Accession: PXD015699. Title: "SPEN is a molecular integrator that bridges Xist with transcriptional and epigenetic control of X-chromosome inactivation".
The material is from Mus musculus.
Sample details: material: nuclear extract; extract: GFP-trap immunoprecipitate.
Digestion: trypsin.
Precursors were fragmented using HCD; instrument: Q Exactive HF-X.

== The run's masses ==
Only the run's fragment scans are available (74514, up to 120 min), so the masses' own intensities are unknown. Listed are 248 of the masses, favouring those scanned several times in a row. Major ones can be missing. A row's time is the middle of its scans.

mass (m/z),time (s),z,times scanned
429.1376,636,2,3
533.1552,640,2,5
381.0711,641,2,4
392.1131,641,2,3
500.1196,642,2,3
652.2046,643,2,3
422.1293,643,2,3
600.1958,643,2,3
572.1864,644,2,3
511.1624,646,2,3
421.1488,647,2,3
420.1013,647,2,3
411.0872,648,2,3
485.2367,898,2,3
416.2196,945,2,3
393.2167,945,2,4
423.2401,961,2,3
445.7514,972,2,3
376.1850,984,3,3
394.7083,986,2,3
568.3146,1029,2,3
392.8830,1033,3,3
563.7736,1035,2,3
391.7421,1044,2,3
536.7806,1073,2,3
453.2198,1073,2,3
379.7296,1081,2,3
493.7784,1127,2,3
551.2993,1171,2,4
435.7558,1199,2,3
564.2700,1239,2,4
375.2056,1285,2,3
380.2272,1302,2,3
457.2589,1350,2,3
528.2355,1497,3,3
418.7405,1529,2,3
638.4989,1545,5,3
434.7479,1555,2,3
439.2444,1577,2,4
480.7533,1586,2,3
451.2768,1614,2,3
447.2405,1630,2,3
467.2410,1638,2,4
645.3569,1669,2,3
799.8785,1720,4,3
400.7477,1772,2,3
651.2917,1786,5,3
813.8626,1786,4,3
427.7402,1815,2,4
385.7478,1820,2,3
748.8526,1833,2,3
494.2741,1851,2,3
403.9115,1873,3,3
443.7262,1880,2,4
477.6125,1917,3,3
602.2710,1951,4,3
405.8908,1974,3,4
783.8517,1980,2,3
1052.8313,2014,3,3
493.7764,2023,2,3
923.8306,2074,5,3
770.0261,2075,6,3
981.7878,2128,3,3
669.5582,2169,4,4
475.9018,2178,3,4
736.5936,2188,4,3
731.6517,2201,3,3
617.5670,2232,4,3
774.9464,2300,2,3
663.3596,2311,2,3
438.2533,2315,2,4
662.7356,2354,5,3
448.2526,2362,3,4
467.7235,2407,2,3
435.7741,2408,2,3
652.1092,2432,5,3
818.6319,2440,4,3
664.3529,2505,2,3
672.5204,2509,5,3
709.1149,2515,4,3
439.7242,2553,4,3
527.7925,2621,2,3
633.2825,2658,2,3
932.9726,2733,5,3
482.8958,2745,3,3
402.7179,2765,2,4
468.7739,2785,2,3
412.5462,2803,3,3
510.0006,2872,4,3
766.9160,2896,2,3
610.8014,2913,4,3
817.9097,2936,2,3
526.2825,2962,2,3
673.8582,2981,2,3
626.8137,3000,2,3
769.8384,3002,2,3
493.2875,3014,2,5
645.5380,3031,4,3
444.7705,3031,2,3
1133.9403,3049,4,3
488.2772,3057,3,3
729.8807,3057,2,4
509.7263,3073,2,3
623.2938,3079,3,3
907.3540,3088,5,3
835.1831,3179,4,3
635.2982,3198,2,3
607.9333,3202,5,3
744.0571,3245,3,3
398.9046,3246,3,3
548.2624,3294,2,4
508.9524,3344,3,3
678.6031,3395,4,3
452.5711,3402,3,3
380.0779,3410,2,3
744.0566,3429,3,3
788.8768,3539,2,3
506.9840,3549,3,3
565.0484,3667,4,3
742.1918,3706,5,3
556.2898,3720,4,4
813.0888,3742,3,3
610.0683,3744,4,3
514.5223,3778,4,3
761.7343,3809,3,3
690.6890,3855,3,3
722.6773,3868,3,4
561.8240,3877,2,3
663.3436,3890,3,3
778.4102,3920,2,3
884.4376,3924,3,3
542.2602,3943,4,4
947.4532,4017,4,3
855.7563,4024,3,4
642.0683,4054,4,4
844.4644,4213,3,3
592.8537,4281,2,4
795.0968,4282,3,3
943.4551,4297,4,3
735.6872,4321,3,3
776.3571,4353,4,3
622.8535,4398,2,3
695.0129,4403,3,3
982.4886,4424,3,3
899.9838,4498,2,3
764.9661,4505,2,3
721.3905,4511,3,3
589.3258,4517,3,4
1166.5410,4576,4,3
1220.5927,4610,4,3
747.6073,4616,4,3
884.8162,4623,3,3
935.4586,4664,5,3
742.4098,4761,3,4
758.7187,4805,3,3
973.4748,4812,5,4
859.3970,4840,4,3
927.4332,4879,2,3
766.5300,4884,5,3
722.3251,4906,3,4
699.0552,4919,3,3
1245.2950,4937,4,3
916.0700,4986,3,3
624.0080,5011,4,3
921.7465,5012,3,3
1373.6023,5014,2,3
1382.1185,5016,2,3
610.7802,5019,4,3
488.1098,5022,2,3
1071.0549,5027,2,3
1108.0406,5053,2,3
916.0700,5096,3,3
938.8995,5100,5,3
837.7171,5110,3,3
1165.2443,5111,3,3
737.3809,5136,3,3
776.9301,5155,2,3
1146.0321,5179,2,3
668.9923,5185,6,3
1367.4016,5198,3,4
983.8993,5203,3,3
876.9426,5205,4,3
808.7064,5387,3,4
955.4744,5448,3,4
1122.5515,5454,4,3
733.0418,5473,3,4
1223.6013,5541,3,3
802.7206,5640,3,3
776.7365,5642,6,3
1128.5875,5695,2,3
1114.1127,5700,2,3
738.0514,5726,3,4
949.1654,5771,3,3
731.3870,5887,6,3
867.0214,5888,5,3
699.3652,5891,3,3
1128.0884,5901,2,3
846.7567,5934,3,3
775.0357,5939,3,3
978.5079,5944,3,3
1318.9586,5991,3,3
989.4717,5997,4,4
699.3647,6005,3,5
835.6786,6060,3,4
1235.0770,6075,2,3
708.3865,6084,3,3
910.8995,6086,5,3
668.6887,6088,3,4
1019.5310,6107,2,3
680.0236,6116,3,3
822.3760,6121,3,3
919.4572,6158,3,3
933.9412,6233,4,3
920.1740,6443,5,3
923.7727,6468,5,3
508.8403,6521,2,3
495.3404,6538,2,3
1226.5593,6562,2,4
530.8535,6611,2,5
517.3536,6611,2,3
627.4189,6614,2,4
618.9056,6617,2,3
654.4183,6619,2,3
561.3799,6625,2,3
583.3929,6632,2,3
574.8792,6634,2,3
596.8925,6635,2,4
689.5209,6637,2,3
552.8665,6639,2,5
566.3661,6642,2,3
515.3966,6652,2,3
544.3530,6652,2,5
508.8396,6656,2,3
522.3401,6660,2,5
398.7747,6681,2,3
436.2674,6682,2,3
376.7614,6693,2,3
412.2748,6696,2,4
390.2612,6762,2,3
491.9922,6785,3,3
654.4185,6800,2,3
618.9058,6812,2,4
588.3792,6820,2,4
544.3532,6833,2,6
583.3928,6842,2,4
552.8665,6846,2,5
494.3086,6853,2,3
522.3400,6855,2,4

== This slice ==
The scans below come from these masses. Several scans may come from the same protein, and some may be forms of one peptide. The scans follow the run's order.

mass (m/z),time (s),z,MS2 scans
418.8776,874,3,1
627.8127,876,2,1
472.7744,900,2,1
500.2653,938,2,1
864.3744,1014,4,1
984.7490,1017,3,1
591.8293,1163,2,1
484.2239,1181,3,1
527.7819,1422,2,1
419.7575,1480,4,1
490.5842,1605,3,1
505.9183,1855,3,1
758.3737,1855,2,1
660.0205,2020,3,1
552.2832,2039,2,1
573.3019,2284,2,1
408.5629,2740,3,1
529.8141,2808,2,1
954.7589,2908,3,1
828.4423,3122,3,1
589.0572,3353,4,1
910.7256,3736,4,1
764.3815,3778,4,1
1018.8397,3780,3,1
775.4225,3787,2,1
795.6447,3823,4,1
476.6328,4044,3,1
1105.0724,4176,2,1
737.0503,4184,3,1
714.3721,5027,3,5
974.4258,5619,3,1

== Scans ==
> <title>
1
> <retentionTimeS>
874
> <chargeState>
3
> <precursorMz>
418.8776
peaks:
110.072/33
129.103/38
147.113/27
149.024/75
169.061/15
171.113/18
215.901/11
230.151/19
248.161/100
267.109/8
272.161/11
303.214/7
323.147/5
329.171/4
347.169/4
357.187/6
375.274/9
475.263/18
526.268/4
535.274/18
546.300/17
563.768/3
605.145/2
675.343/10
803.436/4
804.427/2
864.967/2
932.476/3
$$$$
Identified fragments: 147.11 (y1) | 303.21 (y2) | 475.26 (y4) | 546.30 (y5) | 675.34 (y6) | 803.44 (y7) | 932.48 (y8) | 535.27 (y9^2) | 357.19 (y9^3) | 323.15 (b3) | 129.10 (y1-H2O) | 329.17 (y6-H2O^2) | 526.27 (y9-H2O^2) | 169.06 (b2-NH3) | 110.07 (immonium H)
First choice: GQHEKEAGDRK
Assignment confidence: 0.99
Alternative assignments: none
Protein: PC4 and SFRS1-interacting protein (Psip1, Q99JF8)

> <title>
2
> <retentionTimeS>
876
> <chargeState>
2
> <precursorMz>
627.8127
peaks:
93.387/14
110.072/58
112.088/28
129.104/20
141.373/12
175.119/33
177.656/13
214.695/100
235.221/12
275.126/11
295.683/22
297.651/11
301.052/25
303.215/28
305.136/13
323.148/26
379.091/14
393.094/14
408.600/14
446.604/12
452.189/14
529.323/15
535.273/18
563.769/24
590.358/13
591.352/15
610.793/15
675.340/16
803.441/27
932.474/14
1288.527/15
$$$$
Same neutral mass as scan 1, at another charge and at about the same time. The peaks in common include scan 1's b3, y2, y6, y7, y8 and y9^2.
Identified fragments: 303.22 (y2) | 675.34 (y6) | 803.44 (y7) | 932.47 (y8) | 535.27 (y9^2) | 323.15 (b3) | 452.19 (b4) | 129.10 (y1-H2O) | 305.14 (b3-H2O) | 110.07 (immonium H) | 112.09 (immonium R-NH3)
First choice: GQHEKEAGDRK
Assignment confidence: 0.99
Alternative assignments: none
Protein: PC4 and SFRS1-interacting protein (Psip1, Q99JF8)

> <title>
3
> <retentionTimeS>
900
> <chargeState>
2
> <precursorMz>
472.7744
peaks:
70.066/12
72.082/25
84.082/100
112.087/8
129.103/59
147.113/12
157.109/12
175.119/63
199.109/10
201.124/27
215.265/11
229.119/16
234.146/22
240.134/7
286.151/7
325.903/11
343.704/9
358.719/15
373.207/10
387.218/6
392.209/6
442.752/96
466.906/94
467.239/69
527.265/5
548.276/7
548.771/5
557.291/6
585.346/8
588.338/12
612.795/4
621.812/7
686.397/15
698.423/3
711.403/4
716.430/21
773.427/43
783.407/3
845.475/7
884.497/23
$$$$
Identified fragments: 147.11 (y1) | 234.15 (y2) | 588.34 (y5) | 716.43 (y6) | 358.72 (y6^2) | 845.48 (y7) | 229.12 (b2) | 711.40 (b6) | 129.10 (y1-H2O) | 698.42 (y6-H2O) | 201.12 (a2) | 70.07 (immonium P) | 72.08 (immonium V) | 84.08 (immonium K-NH3)
First choice: VEKKPESK
Assignment confidence: 0.99
Alternative assignments: none
Protein: YLP motif-containing protein 1 (Ylpm1, D3YWX2)

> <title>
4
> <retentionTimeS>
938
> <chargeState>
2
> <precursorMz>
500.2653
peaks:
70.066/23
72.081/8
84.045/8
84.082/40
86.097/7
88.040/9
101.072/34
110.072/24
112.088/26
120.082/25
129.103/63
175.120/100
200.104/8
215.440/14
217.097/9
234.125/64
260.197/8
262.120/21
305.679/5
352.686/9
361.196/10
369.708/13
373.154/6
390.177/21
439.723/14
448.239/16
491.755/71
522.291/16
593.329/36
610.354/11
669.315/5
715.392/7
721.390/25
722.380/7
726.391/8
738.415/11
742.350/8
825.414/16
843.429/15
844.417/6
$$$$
Identified fragments: 175.12 (y1) | 610.35 (y5) | 305.68 (y5^2) | 738.42 (y6) | 369.71 (y6^2) | 262.12 (b2) | 390.18 (b3) | 669.32 (b6) | 825.41 (b7) | 522.29 (y4-NH3) | 593.33 (y5-NH3) | 721.39 (y6-NH3) | 361.20 (y6-NH3^2) | 373.15 (b3-NH3) | 234.13 (a2) | 491.76 (precursor-NH3^2) | 200.10 (int. QA) | 84.05 (immonium Q-NH3) | 101.07 (immonium Q) | 110.07 (immonium H) | 112.09 (immonium R-NH3) | 120.08 (immonium F)
First choice: NFQAAHRR
Assignment confidence: 0.95
Alternative assignments: none
Protein: PC4 and SFRS1-interacting protein (Psip1, Q99JF8)

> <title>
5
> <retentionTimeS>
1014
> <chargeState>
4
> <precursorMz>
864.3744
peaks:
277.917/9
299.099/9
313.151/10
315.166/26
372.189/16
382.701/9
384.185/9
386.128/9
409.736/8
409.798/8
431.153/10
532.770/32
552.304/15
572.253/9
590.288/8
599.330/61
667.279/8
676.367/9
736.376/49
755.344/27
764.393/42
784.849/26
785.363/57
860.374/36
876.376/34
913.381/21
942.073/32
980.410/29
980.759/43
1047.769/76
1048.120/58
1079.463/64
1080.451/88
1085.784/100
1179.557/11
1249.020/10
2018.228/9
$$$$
Identified fragments: 764.39 (y7) | 382.70 (y7^2) | 532.77 (y10^2) | 1179.56 (y11) | 590.29 (y11^2) | 755.34 (y14^2) | 1079.46 (y20^2) | 942.07 (y26^3) | 980.41 (y27^3) | 315.17 (b3) | 372.19 (b4)
First choice: SLNGGSDAQESNHPQHNGDSNEDGKDSREASSK
Assignment confidence: 0.90
Alternative assignments: none
Protein: PC4 and SFRS1-interacting protein (Psip1, Q99JF8)

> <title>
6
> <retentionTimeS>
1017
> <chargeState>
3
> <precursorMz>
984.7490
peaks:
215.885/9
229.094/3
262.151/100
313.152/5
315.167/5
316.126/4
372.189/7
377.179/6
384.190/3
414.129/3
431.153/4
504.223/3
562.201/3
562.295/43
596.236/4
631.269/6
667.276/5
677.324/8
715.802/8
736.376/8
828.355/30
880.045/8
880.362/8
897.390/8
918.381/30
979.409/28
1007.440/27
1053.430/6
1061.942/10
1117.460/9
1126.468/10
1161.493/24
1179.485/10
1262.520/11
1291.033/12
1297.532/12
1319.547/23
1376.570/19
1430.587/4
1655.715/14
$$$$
Relative to scan 5, this peptide measures about 502.24 Da lighter. The peaks in common include scan 5's b3 and b4. Moved by the same mass, divided by the ion's charge: that scan's y7 to 262.15 (y2 here), y11 to 677.32 (y6 here), y14^2 to 504.22 (y9^2 here), y20^2 to 828.36 (y15^2 here).
Identified fragments: 262.15 (y2) | 377.18 (y3) | 562.30 (y5) | 677.32 (y6) | 1007.44 (y9) | 504.22 (y9^2) | 1179.49 (y11) | 1430.59 (y13) | 715.80 (y13^2) | 1655.72 (y15) | 828.36 (y15^2) | 1061.94 (y19^2) | 1161.49 (y21^2) | 1262.52 (y23^2) | 1291.03 (y24^2) | 1319.55 (y25^2) | 1376.57 (y26^2) | 315.17 (b3) | 372.19 (b4) | 631.27 (b7) | 1297.53 (b13) | 1053.43 (y19-NH3^2) | 1117.46 (y20-NH3^2) | 229.09 (int. NGG) | 316.13 (int. NGGS)
First choice: SLNGGSDAQESNHPQHNGDSNEDGKDSR
Assignment confidence: 0.99
Alternative assignments: none
Protein: PC4 and SFRS1-interacting protein (Psip1, Q99JF8)

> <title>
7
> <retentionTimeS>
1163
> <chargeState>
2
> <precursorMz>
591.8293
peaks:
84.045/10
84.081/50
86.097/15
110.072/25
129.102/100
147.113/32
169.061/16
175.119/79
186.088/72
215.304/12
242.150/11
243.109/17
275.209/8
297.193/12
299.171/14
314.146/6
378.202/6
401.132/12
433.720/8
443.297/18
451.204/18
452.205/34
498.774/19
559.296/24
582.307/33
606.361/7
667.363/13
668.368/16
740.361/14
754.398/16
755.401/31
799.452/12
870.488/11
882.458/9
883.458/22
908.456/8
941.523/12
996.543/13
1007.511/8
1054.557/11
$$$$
Identified fragments: 147.11 (y1) | 275.21 (y2) | 443.30 (y4) | 606.36 (y5) | 1054.56 (y9) | 740.36 (b6) | 908.46 (b8) | 129.10 (y1-H2O) | 84.05 (immonium E-H2O) | 84.08 (immonium K-NH3)
First choice: KGEYVYPAKK
Assignment confidence: 0.90
Alternative assignments: none
Protein: Putative helicase MOV-10 (Mov10, P23249)

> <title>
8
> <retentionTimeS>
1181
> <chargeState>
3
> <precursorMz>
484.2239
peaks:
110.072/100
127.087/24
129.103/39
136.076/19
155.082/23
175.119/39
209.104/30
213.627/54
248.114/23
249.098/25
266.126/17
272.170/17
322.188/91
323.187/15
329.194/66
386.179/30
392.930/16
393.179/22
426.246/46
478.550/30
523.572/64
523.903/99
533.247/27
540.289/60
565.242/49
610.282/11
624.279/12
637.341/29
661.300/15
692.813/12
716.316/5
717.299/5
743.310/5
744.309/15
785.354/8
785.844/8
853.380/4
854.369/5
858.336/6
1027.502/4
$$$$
Identified fragments: 175.12 (y1) | 322.19 (y2) | 533.25 (y8^2) | 386.18 (b3) | 565.24 (b9^2) | 854.37 (y6-NH3) | 478.55 (precursor-NH3^3) | 110.07 (immonium H) | 136.08 (immonium Y)
First choice: NRDHGYDRDFR
Assignment confidence: 0.98
Alternative assignments: none
Protein: YLP motif-containing protein 1 (Ylpm1, D3YWX2)

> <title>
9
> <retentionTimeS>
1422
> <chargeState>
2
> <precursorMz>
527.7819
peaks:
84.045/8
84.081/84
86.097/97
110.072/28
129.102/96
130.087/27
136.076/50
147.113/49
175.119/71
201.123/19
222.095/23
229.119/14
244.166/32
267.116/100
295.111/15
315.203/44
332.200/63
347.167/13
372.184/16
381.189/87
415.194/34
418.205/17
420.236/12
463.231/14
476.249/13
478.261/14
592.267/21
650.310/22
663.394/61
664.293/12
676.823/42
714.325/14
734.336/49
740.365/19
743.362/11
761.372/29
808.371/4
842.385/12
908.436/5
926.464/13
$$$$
Compared with scan 7, the neutral mass is about 128.09 Da lighter. Recurring here: that scan's b6, b8 and y1. Moved by the same mass: that scan's y4 to 315.20 (y3 here), y5 to 478.26 (y4 here), y9 to 926.46 (y8 here).
Identified fragments: 147.11 (y1) | 315.20 (y3) | 478.26 (y4) | 926.46 (y8) | 740.37 (b6) | 908.44 (b8) | 129.10 (y1-H2O) | 130.09 (y1-NH3) | 201.12 (y2-NH3) | 84.05 (immonium E-H2O) | 84.08 (immonium K-NH3) | 136.08 (immonium Y)
First choice: KGEYVYPAK
Assignment confidence: 0.99
Alternative assignments: none
Protein: Putative helicase MOV-10 (Mov10, P23249)

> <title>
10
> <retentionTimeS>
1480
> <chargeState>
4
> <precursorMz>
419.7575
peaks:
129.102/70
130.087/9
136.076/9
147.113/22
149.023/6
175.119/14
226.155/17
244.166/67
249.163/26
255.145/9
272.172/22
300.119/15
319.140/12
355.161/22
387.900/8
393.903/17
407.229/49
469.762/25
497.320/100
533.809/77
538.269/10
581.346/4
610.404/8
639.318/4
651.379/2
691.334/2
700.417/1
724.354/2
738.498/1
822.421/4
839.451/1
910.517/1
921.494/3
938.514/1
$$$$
Identified fragments: 175.12 (y1) | 272.17 (y2) | 497.32 (y4) | 249.16 (y4^2) | 610.40 (y5) | 738.50 (y6) | 839.45 (b8) | 938.51 (b9) | 469.76 (b9^2) | 533.81 (b10^2) | 393.90 (b11^3) | 255.15 (y2-NH3) | 822.42 (b8-NH3) | 921.49 (b9-NH3) | 581.35 (b11-H2O^2) | 910.52 (a9) | 226.16 (int. PK)
First choice: RGRPAATEVKIPKPR
Assignment confidence: 0.90
Alternative assignments: none
Protein: PC4 and SFRS1-interacting protein (Psip1, Q99JF8)

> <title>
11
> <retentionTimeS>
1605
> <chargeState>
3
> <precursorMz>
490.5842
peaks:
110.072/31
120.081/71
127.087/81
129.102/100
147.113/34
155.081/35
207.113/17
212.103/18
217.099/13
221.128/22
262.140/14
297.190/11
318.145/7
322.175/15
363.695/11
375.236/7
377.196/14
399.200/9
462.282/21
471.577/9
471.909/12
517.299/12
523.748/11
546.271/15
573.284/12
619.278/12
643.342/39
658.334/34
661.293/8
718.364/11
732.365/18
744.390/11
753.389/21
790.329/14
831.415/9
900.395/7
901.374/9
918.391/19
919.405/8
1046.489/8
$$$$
Identified fragments: 147.11 (y1) | 262.14 (y2) | 399.20 (y3) | 546.27 (y4) | 661.29 (y5) | 790.33 (y6) | 918.39 (y7) | 1046.49 (y8) | 523.75 (y8^2) | 573.28 (y9^2) | 658.33 (y11^2) | 471.58 (y12^3) | 155.08 (b2) | 212.10 (b3) | 129.10 (y1-H2O) | 900.40 (y7-H2O) | 901.37 (y7-NH3) | 127.09 (a2) | 110.07 (immonium H) | 120.08 (immonium F) | 471.91 (y12^3 M+1)
First choice: GPGLVKQEDFHDK
Assignment confidence: 0.99
Alternative assignments: none
Protein: YLP motif-containing protein 1 (Ylpm1, D3YWX2)

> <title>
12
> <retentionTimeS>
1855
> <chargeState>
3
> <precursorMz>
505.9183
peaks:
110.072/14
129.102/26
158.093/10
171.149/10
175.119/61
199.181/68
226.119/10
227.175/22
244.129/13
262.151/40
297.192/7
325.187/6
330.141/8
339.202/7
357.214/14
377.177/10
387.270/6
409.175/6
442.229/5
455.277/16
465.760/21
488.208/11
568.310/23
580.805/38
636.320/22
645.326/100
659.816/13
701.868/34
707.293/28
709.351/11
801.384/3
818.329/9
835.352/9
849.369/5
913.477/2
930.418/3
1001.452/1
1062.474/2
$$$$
Identified fragments: 175.12 (y1) | 262.15 (y2) | 377.18 (y3) | 707.29 (y6) | 835.35 (y7) | 1062.47 (y10) | 244.13 (b2) | 357.21 (b3) | 568.31 (b6) | 158.09 (y1-NH3) | 488.21 (y4-NH3) | 818.33 (y7-NH3) | 409.18 (y7-H2O^2) | 930.42 (y8-H2O) | 226.12 (b2-H2O) | 339.20 (b3-H2O) | 325.19 (int. IPGG)
First choice: DKIPGGLQDSQDSR
Assignment confidence: 0.99
Alternative assignments: none
Protein: YLP motif-containing protein 1 (Ylpm1, D3YWX2)

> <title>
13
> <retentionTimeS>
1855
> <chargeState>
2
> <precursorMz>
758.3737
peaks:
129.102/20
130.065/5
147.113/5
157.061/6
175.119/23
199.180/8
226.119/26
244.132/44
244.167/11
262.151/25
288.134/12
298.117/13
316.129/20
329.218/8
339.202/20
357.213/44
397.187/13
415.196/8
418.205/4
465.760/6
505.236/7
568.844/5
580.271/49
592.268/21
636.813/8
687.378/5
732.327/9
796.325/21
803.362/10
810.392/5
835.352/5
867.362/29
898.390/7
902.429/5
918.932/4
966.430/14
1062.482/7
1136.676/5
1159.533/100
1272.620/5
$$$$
Same neutral mass as scan 12, in a different charge state and at about the same time. The peaks in common include scan 12's b2, b3, y1, y2, y7 and y10.
Identified fragments: 175.12 (y1) | 262.15 (y2) | 505.24 (y4) | 592.27 (y5) | 835.35 (y7) | 1062.48 (y10) | 1159.53 (y11) | 580.27 (y11^2) | 1272.62 (y12) | 636.81 (y12^2) | 244.13 (b2) | 357.21 (b3) | 226.12 (b2-H2O) | 339.20 (b3-H2O) | 329.22 (a3)
First choice: DKIPGGLQDSQDSR
Assignment confidence: 0.99
Alternative assignments: none
Protein: YLP motif-containing protein 1 (Ylpm1, D3YWX2)

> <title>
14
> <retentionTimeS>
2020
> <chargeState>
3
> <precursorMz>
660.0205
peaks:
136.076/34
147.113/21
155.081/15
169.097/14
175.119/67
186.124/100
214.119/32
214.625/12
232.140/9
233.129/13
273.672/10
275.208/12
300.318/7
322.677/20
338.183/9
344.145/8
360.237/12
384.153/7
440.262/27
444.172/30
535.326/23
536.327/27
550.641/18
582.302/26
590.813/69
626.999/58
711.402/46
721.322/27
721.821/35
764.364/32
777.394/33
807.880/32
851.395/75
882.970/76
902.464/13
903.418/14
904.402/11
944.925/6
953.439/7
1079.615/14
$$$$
Identified fragments: 175.12 (y1) | 322.68 (y5^2) | 590.81 (y10^2) | 711.40 (y12^2) | 550.64 (y14^3) | 882.97 (y15^2) | 214.12 (b2) | 444.17 (b4) | 902.46 (b16^2) | 582.30 (y10-NH3^2) | 186.12 (a2) | 155.08 (int. PG) | 344.15 (int. DDI)
First choice: NVDDILKPPGRESRPER
Assignment confidence: 0.90
Alternative assignments: none
Protein: YLP motif-containing protein 1 (Ylpm1, D3YWX2)

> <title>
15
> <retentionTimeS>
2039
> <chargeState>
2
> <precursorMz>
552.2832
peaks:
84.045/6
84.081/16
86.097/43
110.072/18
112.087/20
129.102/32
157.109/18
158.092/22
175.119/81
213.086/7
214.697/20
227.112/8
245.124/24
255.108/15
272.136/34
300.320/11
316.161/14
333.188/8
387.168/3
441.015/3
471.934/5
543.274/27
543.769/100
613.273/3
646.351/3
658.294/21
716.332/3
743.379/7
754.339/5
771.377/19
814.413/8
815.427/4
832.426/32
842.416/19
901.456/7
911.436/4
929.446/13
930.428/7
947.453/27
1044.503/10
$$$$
Identified fragments: 175.12 (y1) | 333.19 (y3) | 646.35 (y6) | 832.43 (y7) | 947.45 (y8) | 272.14 (b2) | 658.29 (b5) | 771.38 (b6) | 842.42 (b7) | 929.45 (b8) | 157.11 (y1-H2O) | 158.09 (y1-NH3) | 245.12 (y2-NH3) | 316.16 (y3-NH3) | 814.41 (y7-H2O) | 930.43 (y8-NH3) | 255.11 (b2-NH3) | 911.44 (b8-H2O) | 743.38 (a6) | 901.46 (a8) | 543.27 (precursor-H2O^2) | 543.77 (precursor-NH3^2) | 387.17 (int. WEA) | 84.05 (immonium E-H2O) | 86.10 (immonium L/I) | 112.09 (immonium R-NH3)
First choice: RDWEAIASR
Assignment confidence: 0.99
Alternative assignments: none
Protein: YLP motif-containing protein 1 (Ylpm1, D3YWX2)

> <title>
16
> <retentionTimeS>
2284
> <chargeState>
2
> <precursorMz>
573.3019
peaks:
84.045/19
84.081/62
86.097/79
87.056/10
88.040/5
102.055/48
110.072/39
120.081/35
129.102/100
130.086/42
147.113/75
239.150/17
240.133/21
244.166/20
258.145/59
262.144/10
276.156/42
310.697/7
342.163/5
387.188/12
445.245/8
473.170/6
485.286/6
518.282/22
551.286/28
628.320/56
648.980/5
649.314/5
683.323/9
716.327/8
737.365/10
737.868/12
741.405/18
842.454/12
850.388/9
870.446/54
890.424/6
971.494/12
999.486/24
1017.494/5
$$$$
Identified fragments: 147.11 (y1) | 276.16 (y2) | 518.28 (y4) | 890.42 (y7) | 628.32 (b5) | 741.41 (b6) | 870.45 (b7) | 999.49 (b8) | 129.10 (y1-H2O) | 130.09 (y1-NH3) | 258.15 (y2-H2O) | 387.19 (y3-H2O) | 239.15 (b2-NH3) | 842.45 (a7) | 971.49 (a8) | 84.05 (immonium E-H2O) | 84.08 (immonium K-NH3) | 86.10 (immonium L/I) | 88.04 (immonium D) | 102.06 (immonium E)
First choice: VRWADLEEK
Assignment confidence: 0.99
Alternative assignments: none
Protein: YLP motif-containing protein 1 (Ylpm1, D3YWX2)

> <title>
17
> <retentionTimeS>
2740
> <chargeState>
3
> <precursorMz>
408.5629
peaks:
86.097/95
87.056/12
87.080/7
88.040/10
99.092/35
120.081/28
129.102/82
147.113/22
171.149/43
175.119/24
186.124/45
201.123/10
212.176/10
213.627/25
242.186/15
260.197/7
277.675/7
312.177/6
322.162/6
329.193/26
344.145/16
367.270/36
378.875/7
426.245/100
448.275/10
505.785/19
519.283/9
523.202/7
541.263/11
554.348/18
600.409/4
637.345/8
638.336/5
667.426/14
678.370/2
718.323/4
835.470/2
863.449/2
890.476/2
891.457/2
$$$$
Relative to scan 14, this peptide measures about 754.37 Da lighter. Recurring here: that scan's y1. Shifted by that mass, divided by the ion's charge: scan 14's y10^2 to 213.63 (y4^2 here), y15^2 to 505.79 (y9^2 here).
Identified fragments: 175.12 (y1) | 329.19 (y3) | 426.25 (y4) | 213.63 (y4^2) | 277.68 (y5^2) | 667.43 (y6) | 448.28 (y8^2) | 505.79 (y9^2) | 87.06 (a1) | 186.12 (a2) | 242.19 (int. LK) | 344.15 (int. DDI) | 86.10 (immonium L/I) | 88.04 (immonium D)
First choice: NVDDILKPPGR
Assignment confidence: 0.99
Alternative assignments: none
Protein: YLP motif-containing protein 1 (Ylpm1, D3YWX2)

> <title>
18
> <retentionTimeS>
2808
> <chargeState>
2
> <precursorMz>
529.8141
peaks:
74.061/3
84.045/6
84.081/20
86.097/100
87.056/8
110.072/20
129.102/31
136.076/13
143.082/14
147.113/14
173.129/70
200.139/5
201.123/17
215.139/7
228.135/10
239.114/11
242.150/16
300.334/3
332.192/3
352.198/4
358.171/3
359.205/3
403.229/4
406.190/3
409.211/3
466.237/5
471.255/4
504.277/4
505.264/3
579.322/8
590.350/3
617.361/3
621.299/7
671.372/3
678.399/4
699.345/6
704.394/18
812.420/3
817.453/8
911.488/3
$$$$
Identified fragments: 147.11 (y1) | 332.19 (y3) | 403.23 (y4) | 504.28 (y5) | 617.36 (y6) | 704.39 (y7) | 242.15 (b3) | 129.10 (y1-H2O) | 358.17 (int. TAGQ) | 74.06 (immonium T) | 84.05 (immonium Q-NH3) | 84.08 (immonium K-NH3) | 86.10 (immonium L/I)
First choice: GALLSITAGQK
Assignment confidence: 0.99
Alternative assignments: none
Protein: Lysine-specific demethylase 4A (Kdm4a, Q8BW72)

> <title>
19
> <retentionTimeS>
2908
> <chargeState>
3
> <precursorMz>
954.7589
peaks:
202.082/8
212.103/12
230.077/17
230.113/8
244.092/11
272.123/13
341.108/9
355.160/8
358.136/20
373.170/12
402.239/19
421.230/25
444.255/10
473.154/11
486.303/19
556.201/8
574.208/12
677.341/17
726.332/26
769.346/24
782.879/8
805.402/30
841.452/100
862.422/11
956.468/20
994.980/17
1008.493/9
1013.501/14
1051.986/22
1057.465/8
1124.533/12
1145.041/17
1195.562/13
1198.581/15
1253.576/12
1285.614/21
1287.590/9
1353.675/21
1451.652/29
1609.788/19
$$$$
Identified fragments: nothing assigned
First choice: no reliable match

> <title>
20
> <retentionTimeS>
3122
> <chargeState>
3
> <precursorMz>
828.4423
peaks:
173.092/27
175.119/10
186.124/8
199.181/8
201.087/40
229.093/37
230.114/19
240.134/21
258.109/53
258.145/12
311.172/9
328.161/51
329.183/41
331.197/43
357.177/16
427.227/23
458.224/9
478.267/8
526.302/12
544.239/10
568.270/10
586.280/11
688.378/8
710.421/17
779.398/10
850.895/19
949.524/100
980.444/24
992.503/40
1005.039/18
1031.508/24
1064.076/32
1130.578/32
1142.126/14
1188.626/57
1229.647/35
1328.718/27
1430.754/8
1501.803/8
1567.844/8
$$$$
Identified fragments: 331.20 (y3) | 478.27 (y4) | 992.50 (y9) | 1188.63 (y11) | 1430.75 (y13) | 1501.80 (y14) | 949.52 (y18^2) | 1064.08 (y20^2) | 1142.13 (y22^2) | 201.09 (b2) | 258.11 (b3) | 357.18 (b4) | 458.22 (b5) | 586.28 (b6) | 1005.04 (y19-NH3^2) | 568.27 (b6-H2O) | 173.09 (a2) | 230.11 (a3) | 329.18 (a4) | 240.13 (int. GVT-H2O) | 258.15 (int. GVT)
First choice: AEGVTQPVSLANKPVPTQSTFPSK
Assignment confidence: 0.90
Alternative assignments: none
Protein: YLP motif-containing protein 1 (Ylpm1, D3YWX2)

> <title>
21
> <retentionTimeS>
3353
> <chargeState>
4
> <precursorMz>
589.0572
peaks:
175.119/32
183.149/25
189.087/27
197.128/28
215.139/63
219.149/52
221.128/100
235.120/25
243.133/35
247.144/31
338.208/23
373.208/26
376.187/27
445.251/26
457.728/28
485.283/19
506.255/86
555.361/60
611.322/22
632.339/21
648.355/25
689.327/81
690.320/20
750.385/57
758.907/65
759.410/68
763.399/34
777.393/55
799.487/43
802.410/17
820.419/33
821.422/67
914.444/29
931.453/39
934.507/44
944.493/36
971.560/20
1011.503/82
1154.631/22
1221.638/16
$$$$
Identified fragments: 175.12 (y1) | 648.36 (y5) | 777.39 (y6) | 914.44 (y7) | 457.73 (y7^2) | 1011.50 (y8) | 506.26 (y8^2) | 1221.64 (y10) | 611.32 (y10^2) | 189.09 (b2)
First choice: TSSASRPNFLAPLPHEMTQLR
Assignment confidence: 0.90
Alternative assignments: none
Protein: SH3 and PX domain-containing protein 2B (Sh3pxd2b, A2AAY5)

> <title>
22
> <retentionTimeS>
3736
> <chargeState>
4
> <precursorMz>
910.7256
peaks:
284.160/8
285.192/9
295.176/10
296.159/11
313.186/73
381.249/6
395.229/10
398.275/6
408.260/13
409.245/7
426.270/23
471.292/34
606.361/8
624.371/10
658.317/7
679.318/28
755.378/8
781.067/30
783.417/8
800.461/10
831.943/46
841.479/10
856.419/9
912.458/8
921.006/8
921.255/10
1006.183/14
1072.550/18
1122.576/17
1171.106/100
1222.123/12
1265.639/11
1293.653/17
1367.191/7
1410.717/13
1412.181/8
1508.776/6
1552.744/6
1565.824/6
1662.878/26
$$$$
Identified fragments: 471.29 (y4) | 800.46 (y7) | 1565.82 (y14) | 783.42 (y14^2) | 1662.88 (y15) | 831.94 (y15^2) | 1122.58 (y20^2) | 1171.11 (y21^2) | 781.07 (y21^3) | 1293.65 (y24^2) | 1367.19 (y25^2) | 1410.72 (y26^2) | 1508.78 (y28^2) | 1006.18 (y28^3) | 313.19 (b3) | 426.27 (b4) | 624.37 (b6) | 295.18 (b3-H2O) | 296.16 (b3-NH3) | 408.26 (b4-H2O) | 409.25 (b4-NH3) | 606.36 (b6-H2O) | 285.19 (a3) | 398.28 (a4) | 284.16 (int. PVS) | 395.23 (int. PTPV) | 679.32 (int. PPSPYH)
First choice: QALLPTPVSFGSTPPSPYHPPPQSEQVNSKPLNK
Assignment confidence: 0.90
Alternative assignments: none
Protein: YLP motif-containing protein 1 (Ylpm1, D3YWX2)

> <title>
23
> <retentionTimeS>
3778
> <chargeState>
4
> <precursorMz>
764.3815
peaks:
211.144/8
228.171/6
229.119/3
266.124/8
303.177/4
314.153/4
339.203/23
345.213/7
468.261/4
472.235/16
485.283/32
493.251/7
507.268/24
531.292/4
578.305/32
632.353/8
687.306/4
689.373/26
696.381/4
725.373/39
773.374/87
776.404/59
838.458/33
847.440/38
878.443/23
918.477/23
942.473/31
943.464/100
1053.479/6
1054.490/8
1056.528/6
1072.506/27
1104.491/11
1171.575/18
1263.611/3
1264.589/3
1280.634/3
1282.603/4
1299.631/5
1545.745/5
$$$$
Identified fragments: 531.29 (y4) | 943.46 (y7) | 472.24 (y7^2) | 1072.51 (y8) | 1171.58 (y9) | 1299.63 (y10) | 266.12 (b2) | 493.25 (b4) | 1545.75 (b14) | 773.37 (b14^2) | 878.44 (b16^2) | 942.47 (b17^2) | 1056.53 (b19^2) | 1054.49 (y8-H2O) | 1282.60 (y10-NH3) | 211.14 (int. LP) | 229.12 (int. VE) | 339.20 (int. LPQ)
First choice: HQNLPQEREGEGGLPLQVEPEWRNEL
Assignment confidence: 0.90
Alternative assignments: none
Protein: Putative helicase MOV-10 (Mov10, P23249)

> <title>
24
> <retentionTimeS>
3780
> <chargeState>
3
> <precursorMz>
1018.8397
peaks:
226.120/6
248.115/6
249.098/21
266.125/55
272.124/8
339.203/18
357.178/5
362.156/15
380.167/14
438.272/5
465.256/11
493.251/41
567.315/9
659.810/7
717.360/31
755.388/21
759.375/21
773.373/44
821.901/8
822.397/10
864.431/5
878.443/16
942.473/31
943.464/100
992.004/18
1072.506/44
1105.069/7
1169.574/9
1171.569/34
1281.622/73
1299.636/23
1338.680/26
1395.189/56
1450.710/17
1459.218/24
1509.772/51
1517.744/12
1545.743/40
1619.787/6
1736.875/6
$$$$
The same neutral mass as scan 23, in a different charge state and at about the same time. Shared peaks include that scan's b14, b14^2, b16^2, b17^2, y7, y8, y9 and y10.
Identified fragments: 717.36 (y5) | 943.46 (y7) | 1072.51 (y8) | 1171.57 (y9) | 1299.64 (y10) | 1509.77 (y12) | 755.39 (y12^2) | 1281.62 (y22^2) | 1395.19 (y24^2) | 1459.22 (y25^2) | 266.13 (b2) | 380.17 (b3) | 493.25 (b4) | 659.81 (b11^2) | 1545.74 (b14) | 773.37 (b14^2) | 821.90 (b15^2) | 878.44 (b16^2) | 942.47 (b17^2) | 992.00 (b18^2) | 1169.57 (b21^2) | 357.18 (y3-H2O) | 1450.71 (y25-NH3^2) | 248.12 (b2-H2O) | 249.10 (b2-NH3) | 362.16 (b3-H2O) | 465.26 (a4) | 1517.74 (a14) | 226.12 (int. PQ) | 339.20 (int. LPQ) | 438.27 (int. PLQV) | 567.32 (int. PLQVE) | 822.40 (b15^2 M+1)
First choice: HQNLPQEREGEGGLPLQVEPEWRNEL
Assignment confidence: 0.99
Alternative assignments: none
Protein: Putative helicase MOV-10 (Mov10, P23249)

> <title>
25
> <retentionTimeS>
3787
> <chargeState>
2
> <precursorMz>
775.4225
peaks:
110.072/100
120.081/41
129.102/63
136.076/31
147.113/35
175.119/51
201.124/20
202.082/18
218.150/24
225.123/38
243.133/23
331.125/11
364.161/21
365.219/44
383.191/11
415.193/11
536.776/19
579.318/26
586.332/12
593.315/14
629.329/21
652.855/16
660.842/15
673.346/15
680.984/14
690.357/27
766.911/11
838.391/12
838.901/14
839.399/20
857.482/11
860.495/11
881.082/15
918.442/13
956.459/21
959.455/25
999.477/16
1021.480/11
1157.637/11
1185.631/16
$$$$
Identified fragments: 147.11 (y1) | 218.15 (y2) | 365.22 (y3) | 860.50 (y8) | 415.19 (b3) | 690.36 (b5) | 959.46 (b8) | 536.78 (b9^2) | 1185.63 (b10) | 593.32 (b10^2) | 129.10 (y1-H2O) | 201.12 (y2-NH3) | 1157.64 (a10) | 766.91 (precursor-NH3^2) | 383.19 (int. PGDL) | 120.08 (immonium F)
First choice: (+42.01)-TRDFKPGDLIFAK
Assignment confidence: 0.99
Alternative assignments: none
Protein: PC4 and SFRS1-interacting protein (Psip1, Q99JF8)

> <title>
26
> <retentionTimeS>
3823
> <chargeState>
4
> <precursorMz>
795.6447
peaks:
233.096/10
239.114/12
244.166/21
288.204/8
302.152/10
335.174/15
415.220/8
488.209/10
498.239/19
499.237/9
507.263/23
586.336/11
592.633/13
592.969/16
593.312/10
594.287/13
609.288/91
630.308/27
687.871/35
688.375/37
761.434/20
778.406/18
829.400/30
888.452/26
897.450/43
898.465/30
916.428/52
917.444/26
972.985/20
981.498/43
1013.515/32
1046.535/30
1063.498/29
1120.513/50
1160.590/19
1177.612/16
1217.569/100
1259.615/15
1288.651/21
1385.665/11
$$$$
Identified fragments: 335.17 (y3) | 498.24 (y4) | 829.40 (y7) | 916.43 (y8) | 1063.50 (y9) | 1120.51 (y10) | 1217.57 (y11) | 609.29 (y11^2) | 1385.67 (y13) | 761.43 (b6) | 1013.52 (b8) | 507.26 (b8^2) | 1160.59 (b9) | 897.45 (b15^2) | 981.50 (b17^2) | 594.29 (y5-NH3) | 888.45 (b15-H2O^2) | 972.99 (b17-NH3^2) | 302.15 (int. PGF)
First choice: LRTIYNHDFKPSYGTPAPGFSSMLYGMK at M+1
Assignment confidence: 0.90
Alternative assignments: none
Protein: Putative helicase MOV-10 (Mov10, P23249)

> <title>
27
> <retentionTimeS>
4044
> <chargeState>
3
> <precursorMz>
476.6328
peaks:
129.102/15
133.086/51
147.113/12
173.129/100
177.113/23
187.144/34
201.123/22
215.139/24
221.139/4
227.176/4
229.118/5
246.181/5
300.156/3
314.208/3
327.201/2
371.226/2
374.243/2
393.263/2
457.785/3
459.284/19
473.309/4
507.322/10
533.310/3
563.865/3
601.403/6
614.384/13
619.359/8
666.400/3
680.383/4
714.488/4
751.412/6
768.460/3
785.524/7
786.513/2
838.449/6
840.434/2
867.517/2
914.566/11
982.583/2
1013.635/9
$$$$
Identified fragments: 147.11 (y1) | 246.18 (y2) | 173.13 (y3^2) | 473.31 (y4) | 601.40 (y5) | 714.49 (y6) | 785.52 (y7) | 393.26 (y7^2) | 914.57 (y8) | 457.79 (y8^2) | 1013.64 (y9) | 507.32 (y9^2) | 563.87 (y10^2) | 614.38 (y11^2) | 201.12 (b2) | 129.10 (y1-H2O) | 187.14 (int. TL-CO) | 215.14 (int. TL) | 229.12 (int. VE) | 300.16 (int. VEA) | 314.21 (int. VTL) | 327.20 (int. QVV)
First choice: TVTLVEAIKQVVK
Assignment confidence: 0.99
Alternative assignments: none
Protein: Putative helicase MOV-10 (Mov10, P23249)

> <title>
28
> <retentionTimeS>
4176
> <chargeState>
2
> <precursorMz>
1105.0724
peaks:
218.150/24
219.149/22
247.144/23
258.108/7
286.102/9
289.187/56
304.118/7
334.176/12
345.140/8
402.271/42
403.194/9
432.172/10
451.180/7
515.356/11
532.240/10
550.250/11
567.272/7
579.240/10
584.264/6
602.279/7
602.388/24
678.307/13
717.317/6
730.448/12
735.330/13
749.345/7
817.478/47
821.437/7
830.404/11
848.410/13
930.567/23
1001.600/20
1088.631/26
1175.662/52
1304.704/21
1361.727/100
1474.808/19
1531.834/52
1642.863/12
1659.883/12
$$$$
Identified fragments: 218.15 (y2) | 289.19 (y3) | 402.27 (y4) | 515.36 (y5) | 602.39 (y6) | 730.45 (y7) | 817.48 (y8) | 930.57 (y9) | 1001.60 (y10) | 1088.63 (y11) | 1175.66 (y12) | 1304.70 (y13) | 1361.73 (y14) | 1474.81 (y15) | 1531.83 (y16) | 1659.88 (y17) | 247.14 (b2) | 334.18 (b3) | 550.25 (b5) | 678.31 (b6) | 735.33 (b7) | 848.41 (b8) | 1642.86 (y17-NH3) | 821.44 (y17-H2O^2) | 403.19 (b4-H2O) | 532.24 (b5-H2O) | 717.32 (b7-H2O) | 830.40 (b8-H2O) | 219.15 (a2) | 258.11 (int. EQ) | 345.14 (int. SEQ) | 432.17 (int. SSEQ) | 451.18 (int. FSSE)
First choice: VFSSEQGLGESSALSQSIIAAK
Assignment confidence: 0.99
Alternative assignments: none
Protein: YLP motif-containing protein 1 (Ylpm1, D3YWX2)

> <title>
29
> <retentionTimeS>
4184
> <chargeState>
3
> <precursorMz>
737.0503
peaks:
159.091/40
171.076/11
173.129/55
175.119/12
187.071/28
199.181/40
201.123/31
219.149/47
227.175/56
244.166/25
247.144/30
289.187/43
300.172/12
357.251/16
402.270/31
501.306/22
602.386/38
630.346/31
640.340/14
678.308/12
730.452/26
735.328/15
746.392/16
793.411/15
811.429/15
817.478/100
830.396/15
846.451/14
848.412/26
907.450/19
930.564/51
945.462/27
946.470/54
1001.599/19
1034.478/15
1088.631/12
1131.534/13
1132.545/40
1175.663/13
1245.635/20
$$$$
The same neutral mass as scan 28, in a different charge state and at about the same time. The peaks in common include scan 28's y4, y6, y7, y8, y9, y10, y11 and y12.
Identified fragments: 289.19 (y3) | 402.27 (y4) | 602.39 (y6) | 730.45 (y7) | 817.48 (y8) | 930.56 (y9) | 1001.60 (y10) | 501.31 (y10^2) | 1088.63 (y11) | 1175.66 (y12) | 247.14 (b2) | 678.31 (b6) | 735.33 (b7) | 848.41 (b8) | 1034.48 (b10) | 201.12 (y2-NH3) | 830.40 (b8-H2O) | 219.15 (a2) | 187.07 (int. GE) | 199.18 (int. II-CO) | 227.18 (int. II)
First choice: VFSSEQGLGESSALSQSIIAAK
Assignment confidence: 0.99
Alternative assignments: none
Protein: YLP motif-containing protein 1 (Ylpm1, D3YWX2)

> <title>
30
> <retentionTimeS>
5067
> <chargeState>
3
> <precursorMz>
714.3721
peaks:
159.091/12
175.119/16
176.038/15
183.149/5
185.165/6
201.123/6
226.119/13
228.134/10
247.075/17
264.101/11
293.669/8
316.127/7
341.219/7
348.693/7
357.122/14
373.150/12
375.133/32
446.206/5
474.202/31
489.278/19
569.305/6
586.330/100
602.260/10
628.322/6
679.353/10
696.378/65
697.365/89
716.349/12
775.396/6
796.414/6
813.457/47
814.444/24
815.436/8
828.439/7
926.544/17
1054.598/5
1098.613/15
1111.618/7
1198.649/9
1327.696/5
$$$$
Identified fragments: 628.32 (y6) | 775.40 (y7) | 1098.61 (y10) | 828.44 (y15^2) | 316.13 (b2) | 373.15 (b3) | 159.09 (immonium W)
First choice: WEGLPQQGFPIIFHGVMGK
Assignment confidence: 0.90
Alternative assignments: none
Protein: Putative helicase MOV-10 (Mov10, P23249)

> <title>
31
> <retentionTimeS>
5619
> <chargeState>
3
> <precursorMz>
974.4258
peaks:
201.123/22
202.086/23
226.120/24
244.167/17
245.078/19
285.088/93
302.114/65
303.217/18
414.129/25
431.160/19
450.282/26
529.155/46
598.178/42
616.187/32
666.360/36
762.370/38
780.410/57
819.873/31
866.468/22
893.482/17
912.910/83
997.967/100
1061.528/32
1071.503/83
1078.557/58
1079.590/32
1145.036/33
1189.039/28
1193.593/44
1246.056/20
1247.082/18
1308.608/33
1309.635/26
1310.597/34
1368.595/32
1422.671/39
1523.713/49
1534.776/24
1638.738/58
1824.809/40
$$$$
Identified fragments: 303.22 (y2) | 450.28 (y3) | 666.36 (y5) | 780.41 (y6) | 893.48 (y7) | 1078.56 (y9) | 1193.59 (y10) | 1308.61 (y11) | 1422.67 (y12) | 1523.71 (y13) | 762.37 (y13^2) | 1638.74 (y14) | 819.87 (y14^2) | 1824.81 (y15) | 912.91 (y15^2) | 997.97 (y17^2) | 1071.50 (y18^2) | 1145.04 (y19^2) | 1246.06 (y21^2) | 1310.60 (y22^2) | 302.11 (b2) | 431.16 (b3) | 1061.53 (y9-NH3) | 245.08 (int. DE)
First choice: WDEDSFFGLWDTNDDQGLNSEFKR
Assignment confidence: 0.99
Alternative assignments: none
Protein: YLP motif-containing protein 1 (Ylpm1, D3YWX2)

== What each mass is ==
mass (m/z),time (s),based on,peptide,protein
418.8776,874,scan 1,GQHEKEAGDRK,Psip1
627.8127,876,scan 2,GQHEKEAGDRK,Psip1
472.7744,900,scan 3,VEKKPESK,Ylpm1
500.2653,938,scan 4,NFQAAHRR,Psip1
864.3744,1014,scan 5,SLNGGSDAQESNHPQHNGDSNEDGKDSREASSK,Psip1
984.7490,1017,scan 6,SLNGGSDAQESNHPQHNGDSNEDGKDSR,Psip1
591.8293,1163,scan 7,KGEYVYPAKK,Mov10
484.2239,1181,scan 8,NRDHGYDRDFR,Ylpm1
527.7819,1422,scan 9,KGEYVYPAK,Mov10
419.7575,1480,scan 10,RGRPAATEVKIPKPR,Psip1
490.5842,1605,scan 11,GPGLVKQEDFHDK,Ylpm1
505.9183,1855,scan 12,DKIPGGLQDSQDSR,Ylpm1
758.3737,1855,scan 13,DKIPGGLQDSQDSR,Ylpm1
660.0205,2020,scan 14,NVDDILKPPGRESRPER,Ylpm1
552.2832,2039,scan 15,RDWEAIASR,Ylpm1
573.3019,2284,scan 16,VRWADLEEK,Ylpm1
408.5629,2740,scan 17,NVDDILKPPGR,Ylpm1
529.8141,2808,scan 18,GALLSITAGQK,Kdm4a
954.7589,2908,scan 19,unknown,-
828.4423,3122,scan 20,AEGVTQPVSLANKPVPTQSTFPSK,Ylpm1
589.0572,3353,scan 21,TSSASRPNFLAPLPHEMTQLR,Sh3pxd2b
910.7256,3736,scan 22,QALLPTPVSFGSTPPSPYHPPPQSEQVNSKPLNK,Ylpm1
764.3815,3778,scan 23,HQNLPQEREGEGGLPLQVEPEWRNEL,Mov10
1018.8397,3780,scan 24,HQNLPQEREGEGGLPLQVEPEWRNEL,Mov10
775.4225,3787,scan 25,(+42.01)-TRDFKPGDLIFAK,Psip1
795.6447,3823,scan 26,LRTIYNHDFKPSYGTPAPGFSSMLYGMK at M+1,Mov10
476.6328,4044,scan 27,TVTLVEAIKQVVK,Mov10
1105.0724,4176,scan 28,VFSSEQGLGESSALSQSIIAAK,Ylpm1
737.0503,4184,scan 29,VFSSEQGLGESSALSQSIIAAK,Ylpm1
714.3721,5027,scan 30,WEGLPQQGFPIIFHGVMGK,Mov10
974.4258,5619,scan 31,WDEDSFFGLWDTNDDQGLNSEFKR,Ylpm1

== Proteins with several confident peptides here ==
- Scans 1, 2, 4, 5, 6, 10 and 25: 6 peptides of PC4 and SFRS1-interacting protein (Psip1, Q99JF8). These scans cover residues 2-14, 179-193, 291-298, 303-313 and 475-507 of its 528 residues.
- Scans 3, 8, 11, 12, 13, 14, 15, 16, 17, 20, 22, 28, 29 and 31: 12 peptides of YLP motif-containing protein 1 (Ylpm1, D3YWX2). These scans cover residues 675-730, 937-960, 1044-1056, 1087-1100, 1351-1361, 1569-1592, 1803-1827, 2061-2069 and 2092-2100 of its 2139 residues.
- Scans 7, 9, 23, 24, 26, 27 and 30: 6 peptides of Putative helicase MOV-10 (Mov10, P23249). These scans cover residues 35-62, 532-544, 603-612, 767-785 and 979-1004 of its 1004 residues.